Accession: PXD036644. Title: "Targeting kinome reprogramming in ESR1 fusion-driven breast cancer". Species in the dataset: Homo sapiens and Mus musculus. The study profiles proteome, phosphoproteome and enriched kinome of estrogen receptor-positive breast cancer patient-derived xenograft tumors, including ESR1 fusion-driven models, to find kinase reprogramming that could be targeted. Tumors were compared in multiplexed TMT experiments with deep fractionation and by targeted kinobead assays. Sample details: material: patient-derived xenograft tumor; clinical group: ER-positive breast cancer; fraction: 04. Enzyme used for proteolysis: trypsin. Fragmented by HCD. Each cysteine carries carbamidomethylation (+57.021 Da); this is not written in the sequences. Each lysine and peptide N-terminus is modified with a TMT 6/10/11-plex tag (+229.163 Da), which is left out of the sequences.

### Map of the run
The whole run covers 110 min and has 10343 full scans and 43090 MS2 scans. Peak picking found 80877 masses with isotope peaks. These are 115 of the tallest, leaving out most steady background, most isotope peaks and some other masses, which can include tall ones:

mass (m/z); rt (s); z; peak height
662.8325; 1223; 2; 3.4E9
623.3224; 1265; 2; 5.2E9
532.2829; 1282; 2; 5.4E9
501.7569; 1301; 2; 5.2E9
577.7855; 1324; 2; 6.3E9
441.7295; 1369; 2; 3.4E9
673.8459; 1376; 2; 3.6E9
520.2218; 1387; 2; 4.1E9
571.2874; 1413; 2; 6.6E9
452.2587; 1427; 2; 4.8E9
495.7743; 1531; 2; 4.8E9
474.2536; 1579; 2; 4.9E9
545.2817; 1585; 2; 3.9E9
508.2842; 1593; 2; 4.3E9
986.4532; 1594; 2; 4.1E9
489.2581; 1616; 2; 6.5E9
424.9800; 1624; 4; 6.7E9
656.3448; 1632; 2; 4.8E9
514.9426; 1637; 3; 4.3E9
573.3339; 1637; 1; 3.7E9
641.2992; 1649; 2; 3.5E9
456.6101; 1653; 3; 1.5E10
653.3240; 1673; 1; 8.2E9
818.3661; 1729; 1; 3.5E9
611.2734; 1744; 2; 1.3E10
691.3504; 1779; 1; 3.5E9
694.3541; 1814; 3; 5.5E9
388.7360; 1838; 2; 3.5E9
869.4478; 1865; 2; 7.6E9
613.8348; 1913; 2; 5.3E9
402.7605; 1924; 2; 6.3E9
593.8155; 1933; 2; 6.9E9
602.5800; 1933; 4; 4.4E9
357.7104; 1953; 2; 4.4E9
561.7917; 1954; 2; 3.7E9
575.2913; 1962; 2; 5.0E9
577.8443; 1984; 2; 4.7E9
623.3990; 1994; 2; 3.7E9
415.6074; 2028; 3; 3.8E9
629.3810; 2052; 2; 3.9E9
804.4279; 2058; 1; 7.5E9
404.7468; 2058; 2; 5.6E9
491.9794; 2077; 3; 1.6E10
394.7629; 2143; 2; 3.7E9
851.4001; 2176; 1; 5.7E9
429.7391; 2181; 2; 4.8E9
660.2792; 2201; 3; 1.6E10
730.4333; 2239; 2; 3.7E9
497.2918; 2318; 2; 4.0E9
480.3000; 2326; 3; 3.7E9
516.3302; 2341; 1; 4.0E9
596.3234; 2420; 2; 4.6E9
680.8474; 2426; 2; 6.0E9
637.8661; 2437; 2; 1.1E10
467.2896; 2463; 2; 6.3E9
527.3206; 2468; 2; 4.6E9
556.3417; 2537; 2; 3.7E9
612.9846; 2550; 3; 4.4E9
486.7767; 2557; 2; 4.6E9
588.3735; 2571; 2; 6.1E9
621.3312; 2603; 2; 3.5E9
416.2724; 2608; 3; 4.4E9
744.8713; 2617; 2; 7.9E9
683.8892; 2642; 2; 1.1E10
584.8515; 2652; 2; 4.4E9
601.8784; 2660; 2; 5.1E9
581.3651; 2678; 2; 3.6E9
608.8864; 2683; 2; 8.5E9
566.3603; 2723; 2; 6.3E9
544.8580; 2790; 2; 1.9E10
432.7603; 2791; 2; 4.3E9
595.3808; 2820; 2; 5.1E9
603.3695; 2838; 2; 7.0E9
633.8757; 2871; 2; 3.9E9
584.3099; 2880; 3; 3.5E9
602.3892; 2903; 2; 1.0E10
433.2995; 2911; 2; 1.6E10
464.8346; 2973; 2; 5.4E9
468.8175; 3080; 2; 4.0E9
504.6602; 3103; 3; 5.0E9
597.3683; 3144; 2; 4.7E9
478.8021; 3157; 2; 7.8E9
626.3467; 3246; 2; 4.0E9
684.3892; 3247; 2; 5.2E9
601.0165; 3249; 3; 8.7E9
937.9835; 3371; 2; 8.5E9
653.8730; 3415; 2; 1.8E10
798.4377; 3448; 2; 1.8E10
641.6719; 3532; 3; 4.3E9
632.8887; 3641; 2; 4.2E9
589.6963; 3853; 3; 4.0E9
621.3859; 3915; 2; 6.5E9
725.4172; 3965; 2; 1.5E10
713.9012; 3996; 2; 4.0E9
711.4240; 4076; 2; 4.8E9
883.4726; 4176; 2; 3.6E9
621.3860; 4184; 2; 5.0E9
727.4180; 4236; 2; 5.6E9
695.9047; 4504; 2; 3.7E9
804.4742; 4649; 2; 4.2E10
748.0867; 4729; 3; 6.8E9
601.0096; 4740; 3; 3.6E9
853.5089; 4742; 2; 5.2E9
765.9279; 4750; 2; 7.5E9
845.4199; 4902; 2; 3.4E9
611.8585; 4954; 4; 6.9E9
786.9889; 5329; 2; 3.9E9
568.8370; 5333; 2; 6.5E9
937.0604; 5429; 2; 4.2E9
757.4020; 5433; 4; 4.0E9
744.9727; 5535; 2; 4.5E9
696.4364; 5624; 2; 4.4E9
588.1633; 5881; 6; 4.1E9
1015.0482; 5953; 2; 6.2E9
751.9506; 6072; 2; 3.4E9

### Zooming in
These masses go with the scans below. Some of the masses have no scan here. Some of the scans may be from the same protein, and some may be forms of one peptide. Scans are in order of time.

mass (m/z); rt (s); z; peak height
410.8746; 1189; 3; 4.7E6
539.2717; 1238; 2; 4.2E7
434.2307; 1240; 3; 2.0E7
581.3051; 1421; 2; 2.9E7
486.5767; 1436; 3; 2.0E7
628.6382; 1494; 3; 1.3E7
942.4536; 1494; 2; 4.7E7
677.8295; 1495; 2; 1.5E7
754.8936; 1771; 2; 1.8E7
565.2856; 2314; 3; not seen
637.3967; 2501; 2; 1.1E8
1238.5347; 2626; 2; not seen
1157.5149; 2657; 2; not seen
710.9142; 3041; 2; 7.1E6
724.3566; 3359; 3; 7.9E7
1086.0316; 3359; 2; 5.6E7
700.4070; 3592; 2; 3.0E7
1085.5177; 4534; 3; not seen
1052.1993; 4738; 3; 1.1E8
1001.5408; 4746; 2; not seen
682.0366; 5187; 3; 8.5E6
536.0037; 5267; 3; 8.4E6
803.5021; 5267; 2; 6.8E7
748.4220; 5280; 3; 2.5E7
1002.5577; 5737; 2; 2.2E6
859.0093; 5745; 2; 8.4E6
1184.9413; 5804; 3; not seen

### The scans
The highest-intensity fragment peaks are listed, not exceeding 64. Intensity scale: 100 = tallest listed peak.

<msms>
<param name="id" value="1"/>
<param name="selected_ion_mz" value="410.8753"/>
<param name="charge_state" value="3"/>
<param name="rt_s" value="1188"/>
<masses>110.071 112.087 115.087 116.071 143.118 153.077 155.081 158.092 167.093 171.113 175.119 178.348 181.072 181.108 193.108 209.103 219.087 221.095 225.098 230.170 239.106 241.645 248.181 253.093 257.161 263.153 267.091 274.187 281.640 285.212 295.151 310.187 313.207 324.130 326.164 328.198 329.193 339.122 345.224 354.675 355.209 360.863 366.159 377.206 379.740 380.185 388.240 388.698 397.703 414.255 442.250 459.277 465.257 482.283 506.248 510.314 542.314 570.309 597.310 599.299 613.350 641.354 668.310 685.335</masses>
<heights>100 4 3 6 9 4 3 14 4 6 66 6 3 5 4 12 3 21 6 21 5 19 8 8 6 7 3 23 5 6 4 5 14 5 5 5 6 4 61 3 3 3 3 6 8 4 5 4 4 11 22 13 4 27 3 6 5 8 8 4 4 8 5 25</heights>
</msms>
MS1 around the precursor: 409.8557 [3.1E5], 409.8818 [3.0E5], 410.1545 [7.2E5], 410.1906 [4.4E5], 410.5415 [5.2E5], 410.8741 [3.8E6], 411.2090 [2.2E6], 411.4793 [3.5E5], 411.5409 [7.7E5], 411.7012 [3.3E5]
Likeliest peptide: M[Oxidation]EQDHAVR, 99%
From: Serine/threonine-protein kinase 10 (STK10, O94804, Homo sapiens)
Peak annotations: immonium H at 110.071; immonium R-NH3 at 112.087; int(AV-CO) at 143.118; y1-NH3 at 158.092; int(AV) at 171.113; y1 at 175.119; int(HA-CO) at 181.108; int(HA) at 209.103; int(DH-CO) at 225.098; whole tag at 230.170; y4^2 at 241.645; int(DH) at 253.093; y2-NH3 at 257.161; y2 at 274.187; int(DHA) at 324.130; y3-NH3 at 328.198; y3 at 345.224; y6-NH3^2 at 354.675; b1 at 377.206; b2-CH4SO at 442.250; y4-NH3 at 465.257; y4 at 482.283; b2 at 506.248; b3-CH4SO at 570.309; y5 at 597.310; b4-CH4SO at 685.335

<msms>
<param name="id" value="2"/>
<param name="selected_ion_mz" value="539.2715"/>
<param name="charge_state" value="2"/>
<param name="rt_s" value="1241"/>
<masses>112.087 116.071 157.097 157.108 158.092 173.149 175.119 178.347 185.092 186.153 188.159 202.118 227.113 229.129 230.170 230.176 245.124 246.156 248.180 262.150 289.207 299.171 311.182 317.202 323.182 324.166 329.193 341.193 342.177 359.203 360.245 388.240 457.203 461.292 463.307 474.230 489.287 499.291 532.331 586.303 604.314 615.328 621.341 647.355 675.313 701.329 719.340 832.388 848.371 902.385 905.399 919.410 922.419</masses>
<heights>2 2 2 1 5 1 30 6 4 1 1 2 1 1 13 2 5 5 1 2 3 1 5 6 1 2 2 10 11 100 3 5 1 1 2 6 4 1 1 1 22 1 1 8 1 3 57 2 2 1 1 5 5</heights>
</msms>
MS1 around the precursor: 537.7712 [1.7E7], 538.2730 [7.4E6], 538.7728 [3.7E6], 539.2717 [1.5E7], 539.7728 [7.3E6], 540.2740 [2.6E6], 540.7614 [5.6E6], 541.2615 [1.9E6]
Likeliest peptide: SATDDPSR, 99%
From: Glutamine--fructose-6-phosphate aminotransferase [isomerizing] 2 (Gfpt2, Q9Z2Z9, Mus musculus)
Peak annotations: immonium R-NH3 at 112.087; int(PS-CO) at 157.097; y1-H2O at 157.108; y1-NH3 at 158.092; y1 at 175.119; int(PS) at 185.092; whole tag at 230.170; y2-NH3 at 245.124; y2 at 262.150; a1 at 289.207; b1 at 317.202; y3-H2O at 341.193; y3-NH3 at 342.177; y3 at 359.203; a2 at 360.245; b2 at 388.240; y4-NH3 at 457.203; a3 at 461.292; y4 at 474.230; b3 at 489.287; b4-H2O at 586.303; b4 at 604.314; b5-H2O at 701.329; b5 at 719.340

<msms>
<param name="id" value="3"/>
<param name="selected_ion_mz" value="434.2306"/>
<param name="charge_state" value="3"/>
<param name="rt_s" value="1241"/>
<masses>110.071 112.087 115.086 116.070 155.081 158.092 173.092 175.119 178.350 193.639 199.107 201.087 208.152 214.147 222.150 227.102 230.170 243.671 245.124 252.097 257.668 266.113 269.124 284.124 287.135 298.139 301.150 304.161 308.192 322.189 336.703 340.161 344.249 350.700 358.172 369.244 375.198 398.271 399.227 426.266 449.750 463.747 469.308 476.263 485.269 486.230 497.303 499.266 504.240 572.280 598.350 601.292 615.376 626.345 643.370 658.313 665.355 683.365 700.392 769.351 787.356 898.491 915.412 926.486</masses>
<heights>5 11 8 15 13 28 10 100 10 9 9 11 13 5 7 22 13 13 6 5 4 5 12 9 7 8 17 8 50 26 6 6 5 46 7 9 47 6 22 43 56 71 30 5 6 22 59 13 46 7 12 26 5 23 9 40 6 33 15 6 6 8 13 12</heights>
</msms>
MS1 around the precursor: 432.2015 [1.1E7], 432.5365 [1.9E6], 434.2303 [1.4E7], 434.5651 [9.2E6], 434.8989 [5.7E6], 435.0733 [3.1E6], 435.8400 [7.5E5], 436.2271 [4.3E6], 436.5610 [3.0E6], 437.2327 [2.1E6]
Likeliest peptide: RGAEGPEAER, 99%
From: Plakophilin-3 (PKP3, Q9Y446, Homo sapiens)
Peak annotations: immonium R-NH3 at 112.087; int(GP) at 155.081; y1-NH3 at 158.092; int(AE-CO) at 173.092; y1 at 175.119; b1^2 at 193.639; int(PE-CO) at 199.107; int(AE) at 201.087; b2^2 at 222.150; int(PE) at 227.102; whole tag at 230.170; b3^2 at 257.668; int(EGP-H2O) at 266.113; int(EGP) at 284.124; y2-NH3 at 287.135; int(PEA) at 298.139; y5^2 at 301.150; y2 at 304.161; b4^2 at 322.189; b5^2 at 350.700; y3-NH3 at 358.172; y3 at 375.198; b6^2 at 399.227; b2-NH3 at 426.266; b7^2 at 463.747; y4-H2O at 486.230; b3-NH3 at 497.303; b8^2 at 499.266; y4 at 504.240; y5 at 601.292; a4 at 615.376; b4-NH3 at 626.345; b4 at 643.370; y6 at 658.313; b5-NH3 at 683.365; b5 at 700.392; y7-H2O at 769.351; y7 at 787.356; a7 at 898.491; y9 at 915.412; b7 at 926.486

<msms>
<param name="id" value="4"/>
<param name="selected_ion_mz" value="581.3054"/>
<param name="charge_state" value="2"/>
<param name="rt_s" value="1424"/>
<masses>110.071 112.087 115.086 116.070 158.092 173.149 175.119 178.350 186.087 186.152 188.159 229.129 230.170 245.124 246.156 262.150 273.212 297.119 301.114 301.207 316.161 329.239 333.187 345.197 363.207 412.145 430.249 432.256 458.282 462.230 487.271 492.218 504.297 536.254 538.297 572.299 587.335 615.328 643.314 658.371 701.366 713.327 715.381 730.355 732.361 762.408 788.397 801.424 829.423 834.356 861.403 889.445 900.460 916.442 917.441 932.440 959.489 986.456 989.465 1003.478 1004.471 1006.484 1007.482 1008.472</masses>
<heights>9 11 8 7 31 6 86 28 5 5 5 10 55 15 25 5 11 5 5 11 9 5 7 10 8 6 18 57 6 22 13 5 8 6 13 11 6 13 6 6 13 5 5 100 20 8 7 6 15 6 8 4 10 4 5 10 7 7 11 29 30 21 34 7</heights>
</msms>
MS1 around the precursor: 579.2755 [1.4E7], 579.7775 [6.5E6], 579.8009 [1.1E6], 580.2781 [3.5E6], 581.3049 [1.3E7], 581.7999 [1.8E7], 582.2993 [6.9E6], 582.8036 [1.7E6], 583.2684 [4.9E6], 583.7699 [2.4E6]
Likeliest peptide: AEGQDVASR, 99%
From: F-box/WD repeat-containing protein 8 (FBXW8, Q8N3Y1, Homo sapiens)
Peak annotations: immonium R-NH3 at 112.087; y1-NH3 at 158.092; y1 at 175.119; int(GQ) at 186.087; whole tag at 230.170; y2-NH3 at 245.124; y2 at 262.150; a1 at 273.212; int(GQD) at 301.114; b1 at 301.207; y3-NH3 at 316.161; y3 at 333.187; b2 at 430.249; y4 at 432.256; b3 at 487.271; prec-H2O^2 at 572.299; a4 at 587.335; b4 at 615.328; b5-NH3 at 713.327; b5 at 730.355; y7 at 732.361; a6 at 801.424; b6 at 829.423; y8 at 861.403; b7 at 900.460
Apparently also in the isolation window: VEQDSEAR [z=2] - y2 at 246.156; b2 at 458.282; y4 at 462.230; b4 at 701.366; b5 at 788.397; y7 at 834.356; b6 at 917.441

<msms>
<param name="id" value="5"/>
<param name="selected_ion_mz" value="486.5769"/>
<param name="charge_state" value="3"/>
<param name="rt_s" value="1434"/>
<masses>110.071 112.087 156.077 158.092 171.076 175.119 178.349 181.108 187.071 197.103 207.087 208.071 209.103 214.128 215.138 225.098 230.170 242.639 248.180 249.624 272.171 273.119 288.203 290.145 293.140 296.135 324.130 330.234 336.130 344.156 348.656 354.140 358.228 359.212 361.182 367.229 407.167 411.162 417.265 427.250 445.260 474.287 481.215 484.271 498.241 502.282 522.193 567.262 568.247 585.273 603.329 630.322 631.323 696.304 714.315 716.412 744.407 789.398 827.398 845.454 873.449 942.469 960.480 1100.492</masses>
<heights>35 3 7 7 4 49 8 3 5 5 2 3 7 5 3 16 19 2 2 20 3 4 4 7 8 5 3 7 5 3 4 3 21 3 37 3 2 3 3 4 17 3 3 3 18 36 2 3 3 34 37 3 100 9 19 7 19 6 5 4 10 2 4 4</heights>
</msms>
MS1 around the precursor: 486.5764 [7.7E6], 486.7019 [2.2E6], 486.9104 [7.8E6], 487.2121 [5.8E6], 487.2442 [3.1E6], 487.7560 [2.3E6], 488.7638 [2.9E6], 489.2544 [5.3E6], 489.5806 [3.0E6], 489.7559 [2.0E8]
Likeliest peptide: QSGELESHADR, 99%
From: Centrosomal protein of 68 kDa (CEP68, Q76N32, Homo sapiens)
Peak annotations: immonium H at 110.071; immonium R-NH3 at 112.087; y1-NH3 at 158.092; y1 at 175.119; int(HA-CO) at 181.108; int(GE) at 187.071; int(SH-CO) at 197.103; int(SH-H2O) at 207.087; int(HA) at 209.103; int(SH) at 225.098; whole tag at 230.170; y4^2 at 249.624; y2-NH3 at 273.119; y2 at 290.145; y5^2 at 293.140; int(SHA) at 296.135; int(HAD) at 324.130; a1 at 330.234; int(ESH-H2O) at 336.130; y3-NH3 at 344.156; y6-H2O^2 at 348.656; int(ESH) at 354.140; b1 at 358.228; y3 at 361.182; int(SHAD) at 411.162; a2 at 417.265; b2-H2O at 427.250; b2 at 445.260; a3 at 474.287; y4-NH3 at 481.215; b3-H2O at 484.271; y4 at 498.241; b3 at 502.282; y5-H2O at 567.262; y5-NH3 at 568.247; y5 at 585.273; a4 at 603.329; b4 at 631.323; y6-H2O at 696.304; y6 at 714.315; a5 at 716.412; b5 at 744.407; y7 at 827.398; a6 at 845.454; b6 at 873.449; b7-H2O at 942.469; b7 at 960.480; y10 at 1100.492

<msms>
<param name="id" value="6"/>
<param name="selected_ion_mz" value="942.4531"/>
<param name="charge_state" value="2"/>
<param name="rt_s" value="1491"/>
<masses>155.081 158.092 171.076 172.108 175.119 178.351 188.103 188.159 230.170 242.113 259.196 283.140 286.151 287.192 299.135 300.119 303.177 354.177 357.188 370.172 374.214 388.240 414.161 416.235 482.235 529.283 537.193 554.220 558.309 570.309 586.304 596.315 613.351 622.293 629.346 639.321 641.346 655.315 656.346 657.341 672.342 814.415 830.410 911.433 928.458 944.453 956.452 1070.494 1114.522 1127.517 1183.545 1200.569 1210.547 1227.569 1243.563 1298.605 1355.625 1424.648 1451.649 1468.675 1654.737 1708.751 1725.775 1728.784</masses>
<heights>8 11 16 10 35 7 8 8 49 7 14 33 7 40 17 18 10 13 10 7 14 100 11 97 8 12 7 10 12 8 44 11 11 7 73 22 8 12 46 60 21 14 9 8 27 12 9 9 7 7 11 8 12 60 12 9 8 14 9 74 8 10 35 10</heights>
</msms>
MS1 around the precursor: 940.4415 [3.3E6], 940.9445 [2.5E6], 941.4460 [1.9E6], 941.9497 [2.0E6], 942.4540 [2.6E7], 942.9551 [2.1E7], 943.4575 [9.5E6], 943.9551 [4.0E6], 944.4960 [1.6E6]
Likeliest peptide: GEP[Oxidation]GAP[Oxidation]GENGTPGQAGAR, 90%
From: Collagen alpha-2(I) chain (Col1a2, Q01149, Mus musculus)
Peak annotations: int(PG) at 155.081; y1-NH3 at 158.092; int(P[Oxidation]G) at 171.076; y1 at 175.119; whole tag at 230.170; int(P[Oxidation]GA) at 242.113; a1 at 259.196; int(PGQ) at 283.140; y3-NH3 at 286.151; b1 at 287.192; int(GAP[Oxidation]G) at 299.135; int(EP[Oxidation]G) at 300.119; y3 at 303.177; int(PGQA) at 354.177; y4-NH3 at 357.188; int(NGTP) at 370.172; y4 at 374.214; a2 at 388.240; int(P[Oxidation]GEN) at 414.161; b2 at 416.235; int(PGQAGA) at 482.235; b3 at 529.283; a4 at 558.309; b4 at 586.304; a5 at 629.346; y7 at 656.346; b5 at 657.341; y9 at 814.415; y10-NH3 at 911.433; y10 at 928.458; b8 at 956.452; b9 at 1070.494; y12 at 1114.522; b10 at 1127.517; b11-H2O at 1210.547; y13 at 1227.569; y14 at 1298.605; y15 at 1355.625; y16-NH3 at 1451.649; y16 at 1468.675

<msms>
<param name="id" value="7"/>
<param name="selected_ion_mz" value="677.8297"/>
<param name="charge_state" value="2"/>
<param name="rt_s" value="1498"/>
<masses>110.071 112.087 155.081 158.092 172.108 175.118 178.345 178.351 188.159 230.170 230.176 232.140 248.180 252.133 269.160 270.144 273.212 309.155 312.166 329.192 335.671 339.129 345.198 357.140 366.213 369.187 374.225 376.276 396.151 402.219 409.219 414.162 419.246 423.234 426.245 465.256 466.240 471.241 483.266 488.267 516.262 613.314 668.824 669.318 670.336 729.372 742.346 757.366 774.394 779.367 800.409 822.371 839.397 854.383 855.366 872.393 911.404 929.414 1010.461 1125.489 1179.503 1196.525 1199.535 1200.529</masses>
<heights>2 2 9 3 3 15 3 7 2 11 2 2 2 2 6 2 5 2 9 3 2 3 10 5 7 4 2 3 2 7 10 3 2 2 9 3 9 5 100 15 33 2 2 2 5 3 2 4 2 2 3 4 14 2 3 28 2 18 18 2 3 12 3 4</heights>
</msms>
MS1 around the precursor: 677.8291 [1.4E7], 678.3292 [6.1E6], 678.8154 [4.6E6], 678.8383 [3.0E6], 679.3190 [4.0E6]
Likeliest peptide: DGNPGSDGPPGR, 99%
From: Collagen alpha-2(I) chain (Col1a2, Q01149, Mus musculus)
Peak annotations: immonium R-NH3 at 112.087; int(PG) at 155.081; y1-NH3 at 158.092; y1 at 175.118; whole tag at 230.170; y2 at 232.140; int(GPP) at 252.133; int(GPPG) at 309.155; y3-NH3 at 312.166; y3 at 329.192; b1 at 345.198; int(PGSD) at 357.140; a2 at 374.225; b2 at 402.219; y4-NH3 at 409.219; int(PGSDG) at 414.162; y4 at 426.245; y5-NH3 at 466.240; y5 at 483.266; a3 at 488.267; b3 at 516.262; b4 at 613.314; prec-H2O^2 at 668.824; prec-NH3^2 at 669.318; b5 at 670.336; a6 at 729.372; y8 at 742.346; b6 at 757.366; y9-NH3 at 822.371; y9 at 839.397; b7-H2O at 854.383; b7-NH3 at 855.366; b7 at 872.393; b8-H2O at 911.404; b8 at 929.414; y11 at 1010.461

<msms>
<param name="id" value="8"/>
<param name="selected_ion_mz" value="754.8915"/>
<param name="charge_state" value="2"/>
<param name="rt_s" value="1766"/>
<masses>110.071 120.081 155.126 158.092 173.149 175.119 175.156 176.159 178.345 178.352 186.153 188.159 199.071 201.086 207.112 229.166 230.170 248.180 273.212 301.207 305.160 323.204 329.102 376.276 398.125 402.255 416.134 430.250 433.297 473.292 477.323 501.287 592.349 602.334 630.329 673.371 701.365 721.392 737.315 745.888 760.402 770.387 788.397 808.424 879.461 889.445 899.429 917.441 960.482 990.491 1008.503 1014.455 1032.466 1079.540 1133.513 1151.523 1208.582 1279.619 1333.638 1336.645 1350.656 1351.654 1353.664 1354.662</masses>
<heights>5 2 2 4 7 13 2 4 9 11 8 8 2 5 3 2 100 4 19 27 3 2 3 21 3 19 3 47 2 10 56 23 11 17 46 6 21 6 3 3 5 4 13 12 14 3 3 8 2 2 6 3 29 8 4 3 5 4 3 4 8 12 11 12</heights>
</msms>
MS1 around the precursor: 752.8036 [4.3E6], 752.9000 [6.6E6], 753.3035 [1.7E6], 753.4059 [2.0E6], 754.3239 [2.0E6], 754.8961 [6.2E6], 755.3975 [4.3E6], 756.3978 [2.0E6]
Likeliest peptide: AEAEASEDTK, 99%
From: Centrosomal protein of 68 kDa (CEP68, Q76N32, Homo sapiens)
Peak annotations: int(EA) at 201.086; whole tag at 230.170; a1 at 273.212; b1 at 301.207; y1 at 376.276; a2 at 402.255; b2 at 430.250; a3 at 473.292; y2 at 477.323; b3 at 501.287; y3 at 592.349; a4 at 602.334; b4 at 630.329; a5 at 673.371; b5 at 701.365; y4 at 721.392; prec-H2O^2 at 745.888; a6 at 760.402; b6-H2O at 770.387; b6 at 788.397; y5 at 808.424; y6 at 879.461; a7 at 889.445; b7-H2O at 899.429; b7 at 917.441; y7-H2O at 990.491; y7 at 1008.503; b8-H2O at 1014.455; b8 at 1032.466; y8 at 1079.540; b9 at 1133.513; y9 at 1208.582

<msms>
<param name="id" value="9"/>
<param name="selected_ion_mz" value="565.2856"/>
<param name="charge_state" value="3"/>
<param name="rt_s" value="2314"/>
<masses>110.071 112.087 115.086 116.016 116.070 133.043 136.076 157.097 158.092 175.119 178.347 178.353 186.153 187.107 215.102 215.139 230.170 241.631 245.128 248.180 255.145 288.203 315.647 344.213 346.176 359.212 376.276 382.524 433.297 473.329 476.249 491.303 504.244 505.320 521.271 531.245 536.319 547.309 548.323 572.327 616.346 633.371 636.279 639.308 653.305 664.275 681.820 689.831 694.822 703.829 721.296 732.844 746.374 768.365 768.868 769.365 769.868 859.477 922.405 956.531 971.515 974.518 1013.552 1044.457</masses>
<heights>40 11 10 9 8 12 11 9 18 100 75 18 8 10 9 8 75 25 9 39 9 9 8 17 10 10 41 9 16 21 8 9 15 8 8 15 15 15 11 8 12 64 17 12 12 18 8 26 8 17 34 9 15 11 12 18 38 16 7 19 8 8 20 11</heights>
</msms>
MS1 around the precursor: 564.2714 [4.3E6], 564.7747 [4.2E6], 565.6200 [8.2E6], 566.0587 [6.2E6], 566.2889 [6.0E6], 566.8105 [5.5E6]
Likeliest peptide: NCCGPSRPFTLR, 99%
From: Phospholipid scramblase 1 (PLSCR1, O15162, Homo sapiens)
Peak annotations: immonium R-NH3 at 112.087; immonium C(cam) at 133.043; y1-NH3 at 158.092; y1 at 175.119; whole tag at 230.170; y2 at 288.203; b1 at 344.213; int(PFT) at 346.176; a2 at 476.249; b2 at 504.244; b7^2 at 531.245; y4 at 536.319; y5-NH3 at 616.346; y5 at 633.371; a3 at 636.279; b9^2 at 653.305; b3 at 664.275; b10-H2O^2 at 694.822; b10^2 at 703.829; b4 at 721.296; y7-NH3 at 859.477; y8-NH3 at 956.531; y9-NH3 at 1013.552; b7-NH3 at 1044.457

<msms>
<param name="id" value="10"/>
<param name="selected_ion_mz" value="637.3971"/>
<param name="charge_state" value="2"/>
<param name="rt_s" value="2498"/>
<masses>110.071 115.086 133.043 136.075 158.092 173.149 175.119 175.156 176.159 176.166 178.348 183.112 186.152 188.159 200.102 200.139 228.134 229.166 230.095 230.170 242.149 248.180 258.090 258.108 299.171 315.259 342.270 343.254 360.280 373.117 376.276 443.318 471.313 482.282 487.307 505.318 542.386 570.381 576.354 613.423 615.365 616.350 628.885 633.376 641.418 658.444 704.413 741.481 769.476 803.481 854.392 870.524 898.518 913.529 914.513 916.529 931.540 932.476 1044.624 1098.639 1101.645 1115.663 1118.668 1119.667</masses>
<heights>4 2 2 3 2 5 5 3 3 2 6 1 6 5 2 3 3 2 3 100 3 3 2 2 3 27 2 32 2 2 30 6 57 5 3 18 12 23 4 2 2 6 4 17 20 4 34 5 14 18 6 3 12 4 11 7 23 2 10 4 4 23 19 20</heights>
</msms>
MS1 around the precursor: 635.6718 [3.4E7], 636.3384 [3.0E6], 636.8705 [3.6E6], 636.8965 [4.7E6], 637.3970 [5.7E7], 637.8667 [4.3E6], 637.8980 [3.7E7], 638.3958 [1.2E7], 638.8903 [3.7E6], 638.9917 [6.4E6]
Likeliest peptide: IQVAQEK, 99%
From: Serine/threonine-protein kinase 10 (STK10, O94804, Homo sapiens)
Peak annotations: int(AQ) at 200.102; int(QV-CO) at 200.139; int(QV) at 228.134; whole tag at 230.170; int(QE) at 258.108; int(QVA) at 299.171; a1 at 315.259; b1 at 343.254; y1 at 376.276; a2 at 443.318; b2 at 471.313; y2-H2O at 487.307; y2 at 505.318; a3 at 542.386; b3 at 570.381; a4 at 613.423; y3-H2O at 615.365; y3-NH3 at 616.350; prec-NH3^2 at 628.885; y3 at 633.376; b4 at 641.418; y4 at 704.413; a5 at 741.481; b5 at 769.476; y5 at 803.481; a6 at 870.524; b6 at 898.518; y6-H2O at 913.529; y6-NH3 at 914.513; y6 at 931.540

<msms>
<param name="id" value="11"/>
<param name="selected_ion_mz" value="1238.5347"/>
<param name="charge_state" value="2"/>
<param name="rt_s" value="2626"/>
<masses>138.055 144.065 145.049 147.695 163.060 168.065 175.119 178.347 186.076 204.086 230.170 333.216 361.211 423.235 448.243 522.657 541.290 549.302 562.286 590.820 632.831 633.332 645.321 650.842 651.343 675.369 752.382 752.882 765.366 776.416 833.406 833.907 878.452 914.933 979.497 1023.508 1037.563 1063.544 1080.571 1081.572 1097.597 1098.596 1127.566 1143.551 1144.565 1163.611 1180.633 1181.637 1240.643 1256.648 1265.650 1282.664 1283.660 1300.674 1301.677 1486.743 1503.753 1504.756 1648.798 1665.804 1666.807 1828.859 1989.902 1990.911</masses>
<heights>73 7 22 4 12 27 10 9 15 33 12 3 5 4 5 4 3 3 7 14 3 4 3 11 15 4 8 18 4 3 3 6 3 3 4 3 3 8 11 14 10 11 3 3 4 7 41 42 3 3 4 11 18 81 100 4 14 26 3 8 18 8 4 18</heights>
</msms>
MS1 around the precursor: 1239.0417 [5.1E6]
Likeliest peptide: MSN[Glycan:HexNAc2Hex6]ITFR, 90%
From: Prenylcysteine oxidase 1 (Pcyox1, Q9CQF9, Mus musculus)
Peak annotations: oxonium HexNAc fragment at 138.055; oxonium HexNAc fragment at 144.065; oxonium HexNAc-2H2O at 168.065; y1 at 175.119; oxonium HexNAc-H2O at 186.076; oxonium HexNAc at 204.086; whole tag at 230.170; a1 at 333.216; b1 at 361.211; y3 at 423.235; b2 at 448.243; Y0^2 at 549.302; b3 at 562.286; y5-NH3 at 633.332; Y1^2 at 650.842; Y1^2 iso1 at 651.343; b4 at 675.369; Y2^2 at 752.382; b5 at 776.416; Y3^2 at 833.406; Y3^2 iso1 at 833.907; Y0 at 1097.597; Y0 iso1 at 1098.596; Y1 at 1300.674; Y1 iso1 at 1301.677; Y2 at 1503.753; Y3 at 1665.804; Y5 at 1989.902

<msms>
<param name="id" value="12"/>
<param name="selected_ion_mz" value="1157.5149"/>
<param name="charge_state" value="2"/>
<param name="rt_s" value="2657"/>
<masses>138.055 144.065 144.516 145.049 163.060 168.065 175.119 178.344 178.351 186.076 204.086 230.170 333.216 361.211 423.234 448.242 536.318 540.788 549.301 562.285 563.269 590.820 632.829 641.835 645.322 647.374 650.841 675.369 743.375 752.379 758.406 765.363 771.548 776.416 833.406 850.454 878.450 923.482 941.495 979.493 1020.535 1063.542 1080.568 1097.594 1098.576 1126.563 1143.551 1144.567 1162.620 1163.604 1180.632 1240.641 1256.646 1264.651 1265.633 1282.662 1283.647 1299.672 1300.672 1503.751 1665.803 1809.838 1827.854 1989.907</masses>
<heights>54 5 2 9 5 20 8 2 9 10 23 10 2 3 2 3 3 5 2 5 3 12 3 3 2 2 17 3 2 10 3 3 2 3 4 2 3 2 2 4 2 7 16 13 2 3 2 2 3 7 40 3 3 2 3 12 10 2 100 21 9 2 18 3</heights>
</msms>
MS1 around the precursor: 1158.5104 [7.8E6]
Likeliest peptide: MSN[Glycan:HexNAc2Hex5]ITFR, 90%
From: Prenylcysteine oxidase 1 (Pcyox1, Q9CQF9, Mus musculus)
Peak annotations: oxonium HexNAc fragment at 138.055; oxonium HexNAc fragment at 144.065; oxonium HexNAc-2H2O at 168.065; y1 at 175.119; oxonium HexNAc-H2O at 186.076; oxonium HexNAc at 204.086; whole tag at 230.170; a1 at 333.216; b1 at 361.211; y3 at 423.234; b2 at 448.242; y4 at 536.318; Y0^2 at 549.301; b3 at 562.285; a4 at 647.374; Y1^2 at 650.841; b4 at 675.369; Y2^2 at 752.379; b5-H2O at 758.406; b5 at 776.416; Y3^2 at 833.406; b6 at 923.482; Y0 at 1097.594; Y1 at 1300.672; Y2 at 1503.751; Y3 at 1665.803; Y4 at 1827.854; Y5 at 1989.907

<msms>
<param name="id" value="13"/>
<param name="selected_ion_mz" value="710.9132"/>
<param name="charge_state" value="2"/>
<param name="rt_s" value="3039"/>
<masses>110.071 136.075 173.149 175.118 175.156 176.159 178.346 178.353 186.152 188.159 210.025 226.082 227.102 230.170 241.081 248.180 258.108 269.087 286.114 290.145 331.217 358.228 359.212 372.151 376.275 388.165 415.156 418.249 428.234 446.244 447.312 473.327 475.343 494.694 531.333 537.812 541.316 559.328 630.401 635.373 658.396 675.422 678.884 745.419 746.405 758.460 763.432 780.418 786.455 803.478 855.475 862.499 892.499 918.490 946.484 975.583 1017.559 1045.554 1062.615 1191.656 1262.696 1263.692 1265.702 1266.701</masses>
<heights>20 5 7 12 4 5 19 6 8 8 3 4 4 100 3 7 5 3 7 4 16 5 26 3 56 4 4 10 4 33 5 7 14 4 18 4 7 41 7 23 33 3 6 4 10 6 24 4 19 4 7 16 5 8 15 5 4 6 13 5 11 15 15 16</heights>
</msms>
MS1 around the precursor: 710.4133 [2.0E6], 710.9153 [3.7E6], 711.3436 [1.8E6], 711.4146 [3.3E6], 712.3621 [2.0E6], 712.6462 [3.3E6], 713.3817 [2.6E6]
Likeliest peptide: ESLVQCVK, 99%
From: Centrosomal protein of 68 kDa (CEP68, Q76N32, Homo sapiens)
Peak annotations: whole tag at 230.170; a1 at 331.217; b1 at 359.212; y1 at 376.275; int(VQC) at 388.165; a2 at 418.249; b2-H2O at 428.234; b2 at 446.244; y2 at 475.343; a3 at 531.333; b3-H2O at 541.316; b3 at 559.328; a4 at 630.401; y3 at 635.373; b4 at 658.396; y4-H2O at 745.419; y4-NH3 at 746.405; a5 at 758.460; y4 at 763.432; b5 at 786.455; y5 at 862.499; a6 at 918.490; b6 at 946.484; y6 at 975.583; a7 at 1017.559; b7 at 1045.554; y7 at 1062.615

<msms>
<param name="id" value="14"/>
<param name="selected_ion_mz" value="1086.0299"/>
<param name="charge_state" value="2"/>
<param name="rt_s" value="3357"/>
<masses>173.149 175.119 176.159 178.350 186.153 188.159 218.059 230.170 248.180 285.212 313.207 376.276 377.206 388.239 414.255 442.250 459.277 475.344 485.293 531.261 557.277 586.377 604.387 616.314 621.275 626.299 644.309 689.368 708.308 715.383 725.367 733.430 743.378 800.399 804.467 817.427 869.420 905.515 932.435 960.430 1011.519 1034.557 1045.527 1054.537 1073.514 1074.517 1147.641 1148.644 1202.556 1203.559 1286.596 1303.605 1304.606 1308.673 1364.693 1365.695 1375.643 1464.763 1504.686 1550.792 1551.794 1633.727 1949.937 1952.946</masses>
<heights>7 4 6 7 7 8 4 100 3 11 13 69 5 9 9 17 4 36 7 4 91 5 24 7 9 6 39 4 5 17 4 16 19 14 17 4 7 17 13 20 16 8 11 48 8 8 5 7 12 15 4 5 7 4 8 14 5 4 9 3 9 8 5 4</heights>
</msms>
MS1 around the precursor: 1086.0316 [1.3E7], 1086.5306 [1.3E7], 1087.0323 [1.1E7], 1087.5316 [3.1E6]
Likeliest peptide: M[Oxidation]EDSVGCLETAEEVK, 99%
From: Myosin-9 (MYH9, P35579, Homo sapiens)
Peak annotations: whole tag at 230.170; y1 at 376.276; b1 at 377.206; b2-CH4SO at 442.250; y2 at 475.344; b3-CH4SO at 557.277; y3-H2O at 586.377; y3 at 604.387; b3 at 621.275; b4-CH4SO at 644.309; b4 at 708.308; y4 at 733.430; b5-CH4SO at 743.378; b6-CH4SO at 800.399; y5 at 804.467; y6 at 905.515; b7-CH4SO at 960.430; y7 at 1034.557; b8-CH4SO at 1073.514; b8-CH4SO iso1 at 1074.517; y8 at 1147.641; y8 iso1 at 1148.644; b9-CH4SO at 1202.556; b9-CH4SO iso1 at 1203.559; b10-CH4SO at 1303.605; b10-CH4SO iso1 at 1304.606; y10 at 1364.693; y12 at 1550.792

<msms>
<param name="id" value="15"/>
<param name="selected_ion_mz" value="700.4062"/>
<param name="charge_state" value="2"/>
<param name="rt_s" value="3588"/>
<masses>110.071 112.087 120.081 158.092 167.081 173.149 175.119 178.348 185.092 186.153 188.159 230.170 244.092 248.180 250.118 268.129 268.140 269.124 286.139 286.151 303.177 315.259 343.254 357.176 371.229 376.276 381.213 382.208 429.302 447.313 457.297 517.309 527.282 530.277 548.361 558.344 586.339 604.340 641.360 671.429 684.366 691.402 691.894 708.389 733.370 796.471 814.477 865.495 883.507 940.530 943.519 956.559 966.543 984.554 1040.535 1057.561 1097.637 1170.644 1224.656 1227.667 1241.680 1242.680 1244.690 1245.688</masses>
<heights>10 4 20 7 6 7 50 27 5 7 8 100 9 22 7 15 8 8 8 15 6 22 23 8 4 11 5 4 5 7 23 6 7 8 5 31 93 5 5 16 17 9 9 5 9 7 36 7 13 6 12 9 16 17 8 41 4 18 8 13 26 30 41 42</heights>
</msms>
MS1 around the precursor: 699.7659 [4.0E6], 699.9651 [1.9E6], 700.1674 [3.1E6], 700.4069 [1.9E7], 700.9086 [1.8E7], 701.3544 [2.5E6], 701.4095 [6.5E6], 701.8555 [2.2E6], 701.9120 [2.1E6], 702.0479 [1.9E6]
Likeliest peptide: LNELPSTLQR, 98%
From: Numb-like protein (NUMBL, Q9Y6R0, Homo sapiens)
Peak annotations: immonium R-NH3 at 112.087; y1-NH3 at 158.092; int(PS-H2O) at 167.081; y1 at 175.119; int(PS) at 185.092; whole tag at 230.170; int(NE) at 244.092; int(PST-H2O) at 268.129; int(PST) at 286.139; y2-NH3 at 286.151; y2 at 303.177; a1 at 315.259; b1 at 343.254; int(NEL) at 357.176; a2 at 429.302; b2 at 457.297; y4 at 517.309; int(PSTLQ) at 527.282; a3 at 558.344; b3 at 586.339; y5 at 604.340; y6-NH3 at 684.366; prec-H2O^2 at 691.402; prec-NH3^2 at 691.894; b5 at 796.471; y7 at 814.477; b6-H2O at 865.495; b6 at 883.507; y8 at 943.519; a7 at 956.559; b7-H2O at 966.543; b7 at 984.554; y9-NH3 at 1040.535; y9 at 1057.561; b8 at 1097.637

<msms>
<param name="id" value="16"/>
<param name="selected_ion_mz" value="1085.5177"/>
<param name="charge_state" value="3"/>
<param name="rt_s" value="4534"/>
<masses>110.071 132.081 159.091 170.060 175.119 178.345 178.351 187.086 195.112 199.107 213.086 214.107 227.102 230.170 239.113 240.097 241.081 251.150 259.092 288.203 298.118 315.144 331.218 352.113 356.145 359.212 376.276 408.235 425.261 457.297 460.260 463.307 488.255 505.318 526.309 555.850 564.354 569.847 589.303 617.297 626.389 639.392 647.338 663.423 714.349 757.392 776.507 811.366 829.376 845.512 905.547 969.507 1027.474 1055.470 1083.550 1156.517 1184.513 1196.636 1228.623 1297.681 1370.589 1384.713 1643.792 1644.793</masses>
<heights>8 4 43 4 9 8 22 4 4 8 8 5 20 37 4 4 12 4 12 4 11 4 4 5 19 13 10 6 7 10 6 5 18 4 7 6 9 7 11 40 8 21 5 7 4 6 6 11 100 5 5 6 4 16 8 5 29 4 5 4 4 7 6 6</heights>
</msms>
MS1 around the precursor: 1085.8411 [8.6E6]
Likeliest peptide: EEEPDPEEWQLSGDSTLNTNDLTHLR, 90%
From: Transcription factor Sp3 (SP3, Q02447, Homo sapiens)
Peak annotations: immonium H at 110.071; immonium W at 159.091; y1 at 175.119; int(EP-CO) at 199.107; int(PD) at 213.086; int(EP) at 227.102; whole tag at 230.170; int(TH) at 239.113; int(EE-H2O) at 241.081; int(HL) at 251.150; int(EE) at 259.092; y2 at 288.203; int(WQ) at 315.144; a1 at 331.218; int(EEP) at 356.145; b1 at 359.212; y3-NH3 at 408.235; y3 at 425.261; a2 at 460.260; b2 at 488.255; y4 at 526.309; a3 at 589.303; b3 at 617.297; y5 at 639.392; b4 at 714.349; b5-H2O at 811.366; b5 at 829.376; y8 at 969.507; a7 at 1027.474; b7 at 1055.470; y9 at 1083.550; a8 at 1156.517; b8 at 1184.513; y10 at 1196.636; y11 at 1297.681; b9 at 1370.589; y12 at 1384.713; y15 at 1643.792; y15 iso1 at 1644.793

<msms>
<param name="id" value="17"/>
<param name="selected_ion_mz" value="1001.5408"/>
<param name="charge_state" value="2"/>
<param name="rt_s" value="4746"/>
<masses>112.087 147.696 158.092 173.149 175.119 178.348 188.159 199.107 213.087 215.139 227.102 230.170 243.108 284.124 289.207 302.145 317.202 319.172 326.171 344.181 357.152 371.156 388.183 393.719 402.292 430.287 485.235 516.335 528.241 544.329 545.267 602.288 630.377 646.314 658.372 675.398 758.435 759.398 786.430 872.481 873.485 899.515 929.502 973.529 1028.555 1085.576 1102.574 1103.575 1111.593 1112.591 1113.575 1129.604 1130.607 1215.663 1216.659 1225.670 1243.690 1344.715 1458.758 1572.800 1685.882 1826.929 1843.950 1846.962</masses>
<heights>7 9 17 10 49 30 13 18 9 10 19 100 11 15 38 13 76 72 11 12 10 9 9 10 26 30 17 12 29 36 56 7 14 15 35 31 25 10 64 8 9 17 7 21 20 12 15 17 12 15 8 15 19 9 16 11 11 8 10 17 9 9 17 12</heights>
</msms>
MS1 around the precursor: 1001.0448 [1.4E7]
Likeliest peptide: SLNNQIETLLTPEGSR selected as M+1, 90%
From: Collagen alpha-2(I) chain (Col1a2, Q01149, Mus musculus)
Peak annotations: immonium R-NH3 at 112.087; y1-NH3 at 158.092; y1 at 175.119; int(TP) at 199.107; int(TL) at 215.139; int(PE) at 227.102; whole tag at 230.170; int(NQ) at 243.108; int(PEG) at 284.124; a1 at 289.207; y3-NH3 at 302.145; b1 at 317.202; y3 at 319.172; int(IET-H2O) at 326.171; int(IET) at 344.181; int(NNQ) at 357.152; int(PEGS) at 371.156; a2 at 402.292; b2 at 430.287; int(NQIE) at 485.235; a3 at 516.335; y5-NH3 at 528.241; b3 at 544.329; y5 at 545.267; a4 at 630.377; y6 at 646.314; b4 at 658.372; a5 at 758.435; y7 at 759.398; b5 at 786.430; y8 at 872.481; y8 iso1 at 873.485; b6 at 899.515; y9 at 973.529; b7 at 1028.555; y10 at 1102.574; y10 iso1 at 1103.575; b8-H2O at 1111.593; b8-H2O iso1 at 1112.591; b8 at 1129.604; b8 iso1 at 1130.607; y11 at 1215.663; y11 iso1 at 1216.659; b9-NH3 at 1225.670

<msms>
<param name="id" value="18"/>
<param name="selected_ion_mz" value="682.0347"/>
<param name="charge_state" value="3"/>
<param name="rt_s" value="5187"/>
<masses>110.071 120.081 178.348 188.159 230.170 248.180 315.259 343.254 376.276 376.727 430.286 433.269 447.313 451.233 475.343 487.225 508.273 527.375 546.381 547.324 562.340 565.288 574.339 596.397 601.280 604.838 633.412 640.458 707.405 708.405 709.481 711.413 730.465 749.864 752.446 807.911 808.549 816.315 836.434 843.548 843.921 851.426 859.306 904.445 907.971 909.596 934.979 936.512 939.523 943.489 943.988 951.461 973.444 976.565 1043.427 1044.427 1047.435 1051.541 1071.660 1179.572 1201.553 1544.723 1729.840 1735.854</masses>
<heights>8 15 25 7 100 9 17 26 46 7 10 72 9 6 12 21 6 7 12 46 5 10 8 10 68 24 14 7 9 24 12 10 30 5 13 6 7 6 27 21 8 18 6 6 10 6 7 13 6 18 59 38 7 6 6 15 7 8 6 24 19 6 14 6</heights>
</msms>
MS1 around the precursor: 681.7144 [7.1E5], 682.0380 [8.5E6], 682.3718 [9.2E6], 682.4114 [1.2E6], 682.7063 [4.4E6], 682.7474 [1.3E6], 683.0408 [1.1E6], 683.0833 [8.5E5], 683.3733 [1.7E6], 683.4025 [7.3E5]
Likeliest peptide: LSSGFDDIDLPSAVK with a sodium ion in place of a proton (+21.982 Da); the site is not settled, 90%
From: Plakophilin-3 (PKP3, Q9Y446, Homo sapiens)
Peak annotations: immonium F at 120.081; whole tag at 230.170; a1 at 315.259; b1 at 343.254; y1 at 376.276; b2 at 430.286; y2 at 475.343; y3 at 546.381; y8^2 at 547.324; b4 at 574.339; y9^2 at 604.838; y4 at 633.412; y5 at 730.465; y13^2 at 807.911; b6 at 836.434; y6 at 843.548; y14^2 at 851.426; b7 at 951.461; b9 at 1201.553

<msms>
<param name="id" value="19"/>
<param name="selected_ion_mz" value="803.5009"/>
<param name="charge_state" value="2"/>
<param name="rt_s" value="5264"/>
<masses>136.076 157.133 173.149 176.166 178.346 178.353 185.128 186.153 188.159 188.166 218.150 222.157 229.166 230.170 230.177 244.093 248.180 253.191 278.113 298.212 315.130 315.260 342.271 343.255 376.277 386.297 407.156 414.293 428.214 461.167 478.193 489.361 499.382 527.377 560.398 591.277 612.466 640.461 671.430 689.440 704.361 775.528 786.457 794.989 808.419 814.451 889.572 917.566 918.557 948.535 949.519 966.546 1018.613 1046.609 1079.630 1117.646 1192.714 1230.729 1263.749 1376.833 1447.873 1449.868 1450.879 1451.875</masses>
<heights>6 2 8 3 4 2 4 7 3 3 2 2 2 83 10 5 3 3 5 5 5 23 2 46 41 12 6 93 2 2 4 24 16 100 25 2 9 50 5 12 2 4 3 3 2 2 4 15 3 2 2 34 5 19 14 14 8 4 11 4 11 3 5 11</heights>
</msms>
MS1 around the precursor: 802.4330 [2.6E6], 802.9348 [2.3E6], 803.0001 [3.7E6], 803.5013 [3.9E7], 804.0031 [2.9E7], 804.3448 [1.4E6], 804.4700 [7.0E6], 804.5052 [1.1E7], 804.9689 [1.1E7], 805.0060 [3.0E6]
Likeliest peptide: LALIYNEALK, 99%
From: Protein S100-A6 (S100A6, P06703, Homo sapiens)
Peak annotations: immonium Y at 136.076; int(AL-CO) at 157.133; int(AL) at 185.128; whole tag at 230.170; int(NE) at 244.093; int(YN) at 278.113; int(ALI) at 298.212; int(NEA) at 315.130; a1 at 315.260; b1 at 343.255; y1 at 376.277; a2 at 386.297; int(YNE) at 407.156; b2 at 414.293; int(NEAL) at 428.214; int(YNEA) at 478.193; y2 at 489.361; a3 at 499.382; b3 at 527.377; y3 at 560.398; a4 at 612.466; b4 at 640.461; y4-H2O at 671.430; y4 at 689.440; y5-NH3 at 786.457; prec-NH3^2 at 794.989; a6 at 889.572; b6 at 917.566; y6-H2O at 948.535; y6-NH3 at 949.519; y6 at 966.546; a7 at 1018.613; b7 at 1046.609; y7 at 1079.630; b8 at 1117.646; y8 at 1192.714; b9 at 1230.729; y9 at 1263.749

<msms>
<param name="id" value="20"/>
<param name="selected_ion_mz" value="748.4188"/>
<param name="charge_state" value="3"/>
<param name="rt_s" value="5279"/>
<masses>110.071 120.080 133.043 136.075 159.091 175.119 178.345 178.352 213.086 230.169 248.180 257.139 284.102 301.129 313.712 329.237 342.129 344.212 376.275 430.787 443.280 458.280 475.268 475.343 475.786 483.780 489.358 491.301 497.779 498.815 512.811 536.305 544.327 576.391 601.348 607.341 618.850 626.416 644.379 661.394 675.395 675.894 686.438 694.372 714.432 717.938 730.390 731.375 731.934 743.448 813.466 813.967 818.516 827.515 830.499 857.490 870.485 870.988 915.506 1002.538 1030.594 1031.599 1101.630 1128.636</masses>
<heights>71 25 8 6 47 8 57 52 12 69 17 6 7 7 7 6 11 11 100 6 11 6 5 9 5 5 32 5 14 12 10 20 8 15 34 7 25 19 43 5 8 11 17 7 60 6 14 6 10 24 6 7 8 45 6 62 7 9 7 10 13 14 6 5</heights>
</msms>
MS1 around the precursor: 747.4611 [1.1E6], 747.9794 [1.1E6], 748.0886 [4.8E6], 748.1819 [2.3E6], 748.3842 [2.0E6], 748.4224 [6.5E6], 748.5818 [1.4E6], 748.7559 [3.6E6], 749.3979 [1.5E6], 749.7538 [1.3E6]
Likeliest peptide: NVTGILWN[Deamidated]LSSSDHLK, 85%; alternatively another sequence or form, 15%
From: Plakophilin-3 (PKP3, Q9Y446, Homo sapiens)
Peak annotations: immonium H at 110.071; immonium W at 159.091; whole tag at 230.169; y3^2 at 313.712; b1 at 344.212; y1 at 376.275; b2 at 443.280; y2 at 489.358; b3 at 544.327; b4 at 601.348; y3 at 626.416; a5 at 686.438; b5 at 714.432; b6 at 827.515; y6 at 915.506; y7 at 1002.538

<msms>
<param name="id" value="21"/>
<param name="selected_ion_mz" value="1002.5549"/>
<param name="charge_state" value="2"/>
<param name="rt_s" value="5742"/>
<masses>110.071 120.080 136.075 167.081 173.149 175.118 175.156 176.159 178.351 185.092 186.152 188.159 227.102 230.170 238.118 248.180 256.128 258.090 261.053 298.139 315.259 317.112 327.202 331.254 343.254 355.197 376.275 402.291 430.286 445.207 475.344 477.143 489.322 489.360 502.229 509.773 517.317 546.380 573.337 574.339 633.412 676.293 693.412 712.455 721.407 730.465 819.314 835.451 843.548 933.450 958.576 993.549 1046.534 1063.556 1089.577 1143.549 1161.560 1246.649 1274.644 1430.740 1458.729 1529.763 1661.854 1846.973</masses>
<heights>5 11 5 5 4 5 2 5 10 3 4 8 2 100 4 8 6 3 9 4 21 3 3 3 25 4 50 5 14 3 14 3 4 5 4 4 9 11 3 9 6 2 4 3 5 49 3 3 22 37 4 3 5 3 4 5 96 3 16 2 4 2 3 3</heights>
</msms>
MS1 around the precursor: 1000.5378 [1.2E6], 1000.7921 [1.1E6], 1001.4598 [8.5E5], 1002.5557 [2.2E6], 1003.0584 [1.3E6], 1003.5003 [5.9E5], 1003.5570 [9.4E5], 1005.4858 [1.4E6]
Likeliest peptide: LSSGFD[Dehydrated]DIDLPSAVK, 45%; alternatively LSSGFDD[Dehydrated]IDLPSAVK, 45%
From: Plakophilin-3 (PKP3, Q9Y446, Homo sapiens)
Peak annotations for the leading candidate: immonium F at 120.080; int(PS-H2O) at 167.081; int(PS) at 185.092; whole tag at 230.170; int(PSA-H2O) at 238.118; int(PSA) at 256.128; a1 at 315.259; b1 at 343.254; int(PSAV) at 355.197; y1 at 376.275; a2 at 402.291; b2 at 430.286; y2 at 475.344; a3 at 489.322; b3 at 517.317; y3 at 546.380; b4 at 574.339; y4 at 633.412; a5 at 693.412; y5-H2O at 712.455; b5 at 721.407; y5 at 730.465; y6 at 843.548; b7 at 933.450; y7 at 958.576; prec-H2O^2 at 993.549; b8 at 1046.534; b9-H2O at 1143.549; b9 at 1161.560; a10 at 1246.649; b10 at 1274.644; a12 at 1430.740; b12 at 1458.729; b13 at 1529.763; y14 at 1661.854

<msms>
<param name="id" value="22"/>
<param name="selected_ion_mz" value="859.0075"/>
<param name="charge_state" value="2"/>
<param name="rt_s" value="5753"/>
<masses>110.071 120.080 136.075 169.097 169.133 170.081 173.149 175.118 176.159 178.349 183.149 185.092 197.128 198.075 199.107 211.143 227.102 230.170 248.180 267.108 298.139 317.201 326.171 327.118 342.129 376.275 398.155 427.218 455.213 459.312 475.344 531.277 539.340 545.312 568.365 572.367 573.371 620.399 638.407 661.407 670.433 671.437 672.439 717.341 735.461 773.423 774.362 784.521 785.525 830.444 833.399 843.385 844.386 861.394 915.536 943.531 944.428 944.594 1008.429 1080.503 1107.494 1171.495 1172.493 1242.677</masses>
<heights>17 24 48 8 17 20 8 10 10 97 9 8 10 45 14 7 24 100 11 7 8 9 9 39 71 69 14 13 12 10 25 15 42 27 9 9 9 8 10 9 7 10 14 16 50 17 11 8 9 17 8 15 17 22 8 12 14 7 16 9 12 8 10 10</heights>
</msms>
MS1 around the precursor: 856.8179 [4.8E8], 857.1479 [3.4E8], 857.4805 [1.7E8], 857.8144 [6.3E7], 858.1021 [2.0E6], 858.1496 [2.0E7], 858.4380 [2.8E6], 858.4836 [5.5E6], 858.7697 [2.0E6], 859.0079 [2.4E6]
Likeliest peptide: SLDLDGIIADVK, 99%
From: Keratin, type II cytoskeletal 7 (Krt7, Q9DCV7, Mus musculus) (or a close relative)
Peak annotations: whole tag at 230.170; b1 at 317.201; y1 at 376.275; y2 at 475.344; b3 at 545.312; y4 at 661.407; b5 at 773.423; b6 at 830.444; a7 at 915.536; b7 at 943.531; y7 at 944.594; b10 at 1242.677
Apparently also in the isolation window: WDGEGSM[Oxidation]YVPEDLLPVYK [z=3] - b2 at 531.277; y2 at 539.340; y3 at 638.407; b4 at 717.341; y4 at 735.461; b5 at 774.362; b6 at 861.394; b7 at 1008.429; b8 at 1171.495

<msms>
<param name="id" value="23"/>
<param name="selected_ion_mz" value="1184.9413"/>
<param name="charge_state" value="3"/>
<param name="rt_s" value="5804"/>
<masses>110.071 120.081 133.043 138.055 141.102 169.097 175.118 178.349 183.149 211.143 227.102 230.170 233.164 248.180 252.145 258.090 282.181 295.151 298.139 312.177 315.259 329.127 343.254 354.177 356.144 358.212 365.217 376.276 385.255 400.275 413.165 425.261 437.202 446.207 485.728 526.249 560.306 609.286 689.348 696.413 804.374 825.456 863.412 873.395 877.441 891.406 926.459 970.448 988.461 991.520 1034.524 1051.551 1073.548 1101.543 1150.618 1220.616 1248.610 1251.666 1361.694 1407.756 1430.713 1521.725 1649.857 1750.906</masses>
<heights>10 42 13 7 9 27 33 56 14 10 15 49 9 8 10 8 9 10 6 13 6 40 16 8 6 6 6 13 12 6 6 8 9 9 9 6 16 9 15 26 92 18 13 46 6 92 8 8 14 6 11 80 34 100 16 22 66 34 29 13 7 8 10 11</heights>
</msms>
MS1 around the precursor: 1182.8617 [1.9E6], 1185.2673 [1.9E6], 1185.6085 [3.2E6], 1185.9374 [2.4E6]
Likeliest peptide: LGCEDSPIFICPALTGANGVTVPEEGLTLHR, 99%
From: Butyrophilin subfamily 2 member A1 (BTN2A1, Q7KYR7, Homo sapiens)
Peak annotations: immonium H at 110.071; immonium F at 120.081; immonium C(cam) at 133.043; int(PA-CO) at 141.102; int(PA) at 169.097; y1 at 175.118; int(PI-CO) at 183.149; int(PI) at 211.143; int(PE) at 227.102; whole tag at 230.170; int(CP) at 258.090; int(PAL) at 282.181; y2-NH3 at 295.151; y2 at 312.177; a1 at 315.259; int(CPA) at 329.127; b1 at 343.254; int(PEE) at 356.144; int(PIF) at 358.212; b2 at 400.275; int(PEEG) at 413.165; y3 at 425.261; int(PEEGL) at 526.249; b3 at 560.306; b4 at 689.348; y6 at 696.413; b5 at 804.374; y7 at 825.456; a6 at 863.412; b6-H2O at 873.395; b6 at 891.406; b7-H2O at 970.448; b7 at 988.461; y9-NH3 at 1034.524; y9 at 1051.551; a8 at 1073.548; b8 at 1101.543; y10 at 1150.618; a9 at 1220.616; b9 at 1248.610; y11 at 1251.666; b10 at 1361.694; y13 at 1407.756; b11 at 1521.725; y16 at 1649.857; y17 at 1750.906

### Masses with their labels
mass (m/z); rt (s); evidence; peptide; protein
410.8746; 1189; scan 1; M[Oxidation]EQDHAVR; STK10
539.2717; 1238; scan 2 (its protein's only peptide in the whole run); SATDDPSR; Gfpt2 (rests on one peptide)
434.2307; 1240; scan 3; RGAEGPEAER; PKP3
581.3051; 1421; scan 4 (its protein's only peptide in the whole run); AEGQDVASR; FBXW8 (rests on one peptide)
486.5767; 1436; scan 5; QSGELESHADR; CEP68
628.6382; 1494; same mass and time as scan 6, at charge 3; GEP[Oxidation]GAP[Oxidation]GENGTPGQAGAR; Col1a2
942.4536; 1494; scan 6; GEP[Oxidation]GAP[Oxidation]GENGTPGQAGAR; Col1a2
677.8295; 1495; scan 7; DGNPGSDGPPGR; Col1a2
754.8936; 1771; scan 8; AEAEASEDTK; CEP68
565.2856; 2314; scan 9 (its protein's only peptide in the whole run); NCCGPSRPFTLR; PLSCR1 (rests on one peptide)
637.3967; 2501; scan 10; IQVAQEK; STK10
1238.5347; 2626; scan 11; MSN[Glycan:HexNAc2Hex6]ITFR; Pcyox1
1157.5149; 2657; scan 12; MSN[Glycan:HexNAc2Hex5]ITFR; Pcyox1
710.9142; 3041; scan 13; ESLVQCVK; CEP68
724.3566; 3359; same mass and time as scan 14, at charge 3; M[Oxidation]EDSVGCLETAEEVK; MYH9
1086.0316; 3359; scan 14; M[Oxidation]EDSVGCLETAEEVK; MYH9
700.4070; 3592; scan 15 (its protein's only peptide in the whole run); LNELPSTLQR; NUMBL (rests on one peptide)
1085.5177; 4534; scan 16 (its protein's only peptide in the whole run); EEEPDPEEWQLSGDSTLNTNDLTHLR; SP3 (rests on one peptide)
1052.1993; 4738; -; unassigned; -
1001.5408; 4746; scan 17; SLNNQIETLLTPEGSR selected as M+1; Col1a2
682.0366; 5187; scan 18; LSSGFDDIDLPSAVK + a sodium ion in place of a proton (+21.982 Da) (site open); PKP3
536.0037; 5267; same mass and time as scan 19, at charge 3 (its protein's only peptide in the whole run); LALIYNEALK; S100A6 (rests on one peptide)
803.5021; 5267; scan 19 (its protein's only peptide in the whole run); LALIYNEALK; S100A6 (rests on one peptide)
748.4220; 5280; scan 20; NVTGILWN[Deamidated]LSSSDHLK; PKP3
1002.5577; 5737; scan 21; LSSGFD[Dehydrated]DIDLPSAVK (site uncertain); PKP3
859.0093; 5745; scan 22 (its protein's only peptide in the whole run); SLDLDGIIADVK; Krt7 (or a close relative) (rests on one peptide)
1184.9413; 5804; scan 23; LGCEDSPIFICPALTGANGVTVPEEGLTLHR; BTN2A1

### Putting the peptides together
- Scans 1 and 10: 2 peptides of Serine/threonine-protein kinase 10 (STK10, O94804, Homo sapiens). These scans cover residues 422-428 and 627-634 of its 968 residues.
- Scans 3, 18, 20 and 21: 3 peptides of Plakophilin-3 (PKP3, Q9Y446, Homo sapiens). These scans cover residues 31-40, 312-326 and 422-437 of its 797 residues.
- Scans 5, 8 and 13: 3 peptides of Centrosomal protein of 68 kDa (CEP68, Q76N32, Homo sapiens). These scans cover residues 8-17, 621-628 and 713-723 of its 757 residues.
- Scans 6, 7 and 17: 3 peptides of Collagen alpha-2(I) chain (Col1a2, Q01149, Mus musculus). These scans cover residues 205-222, 933-944 and 1147-1162 of its 1372 residues.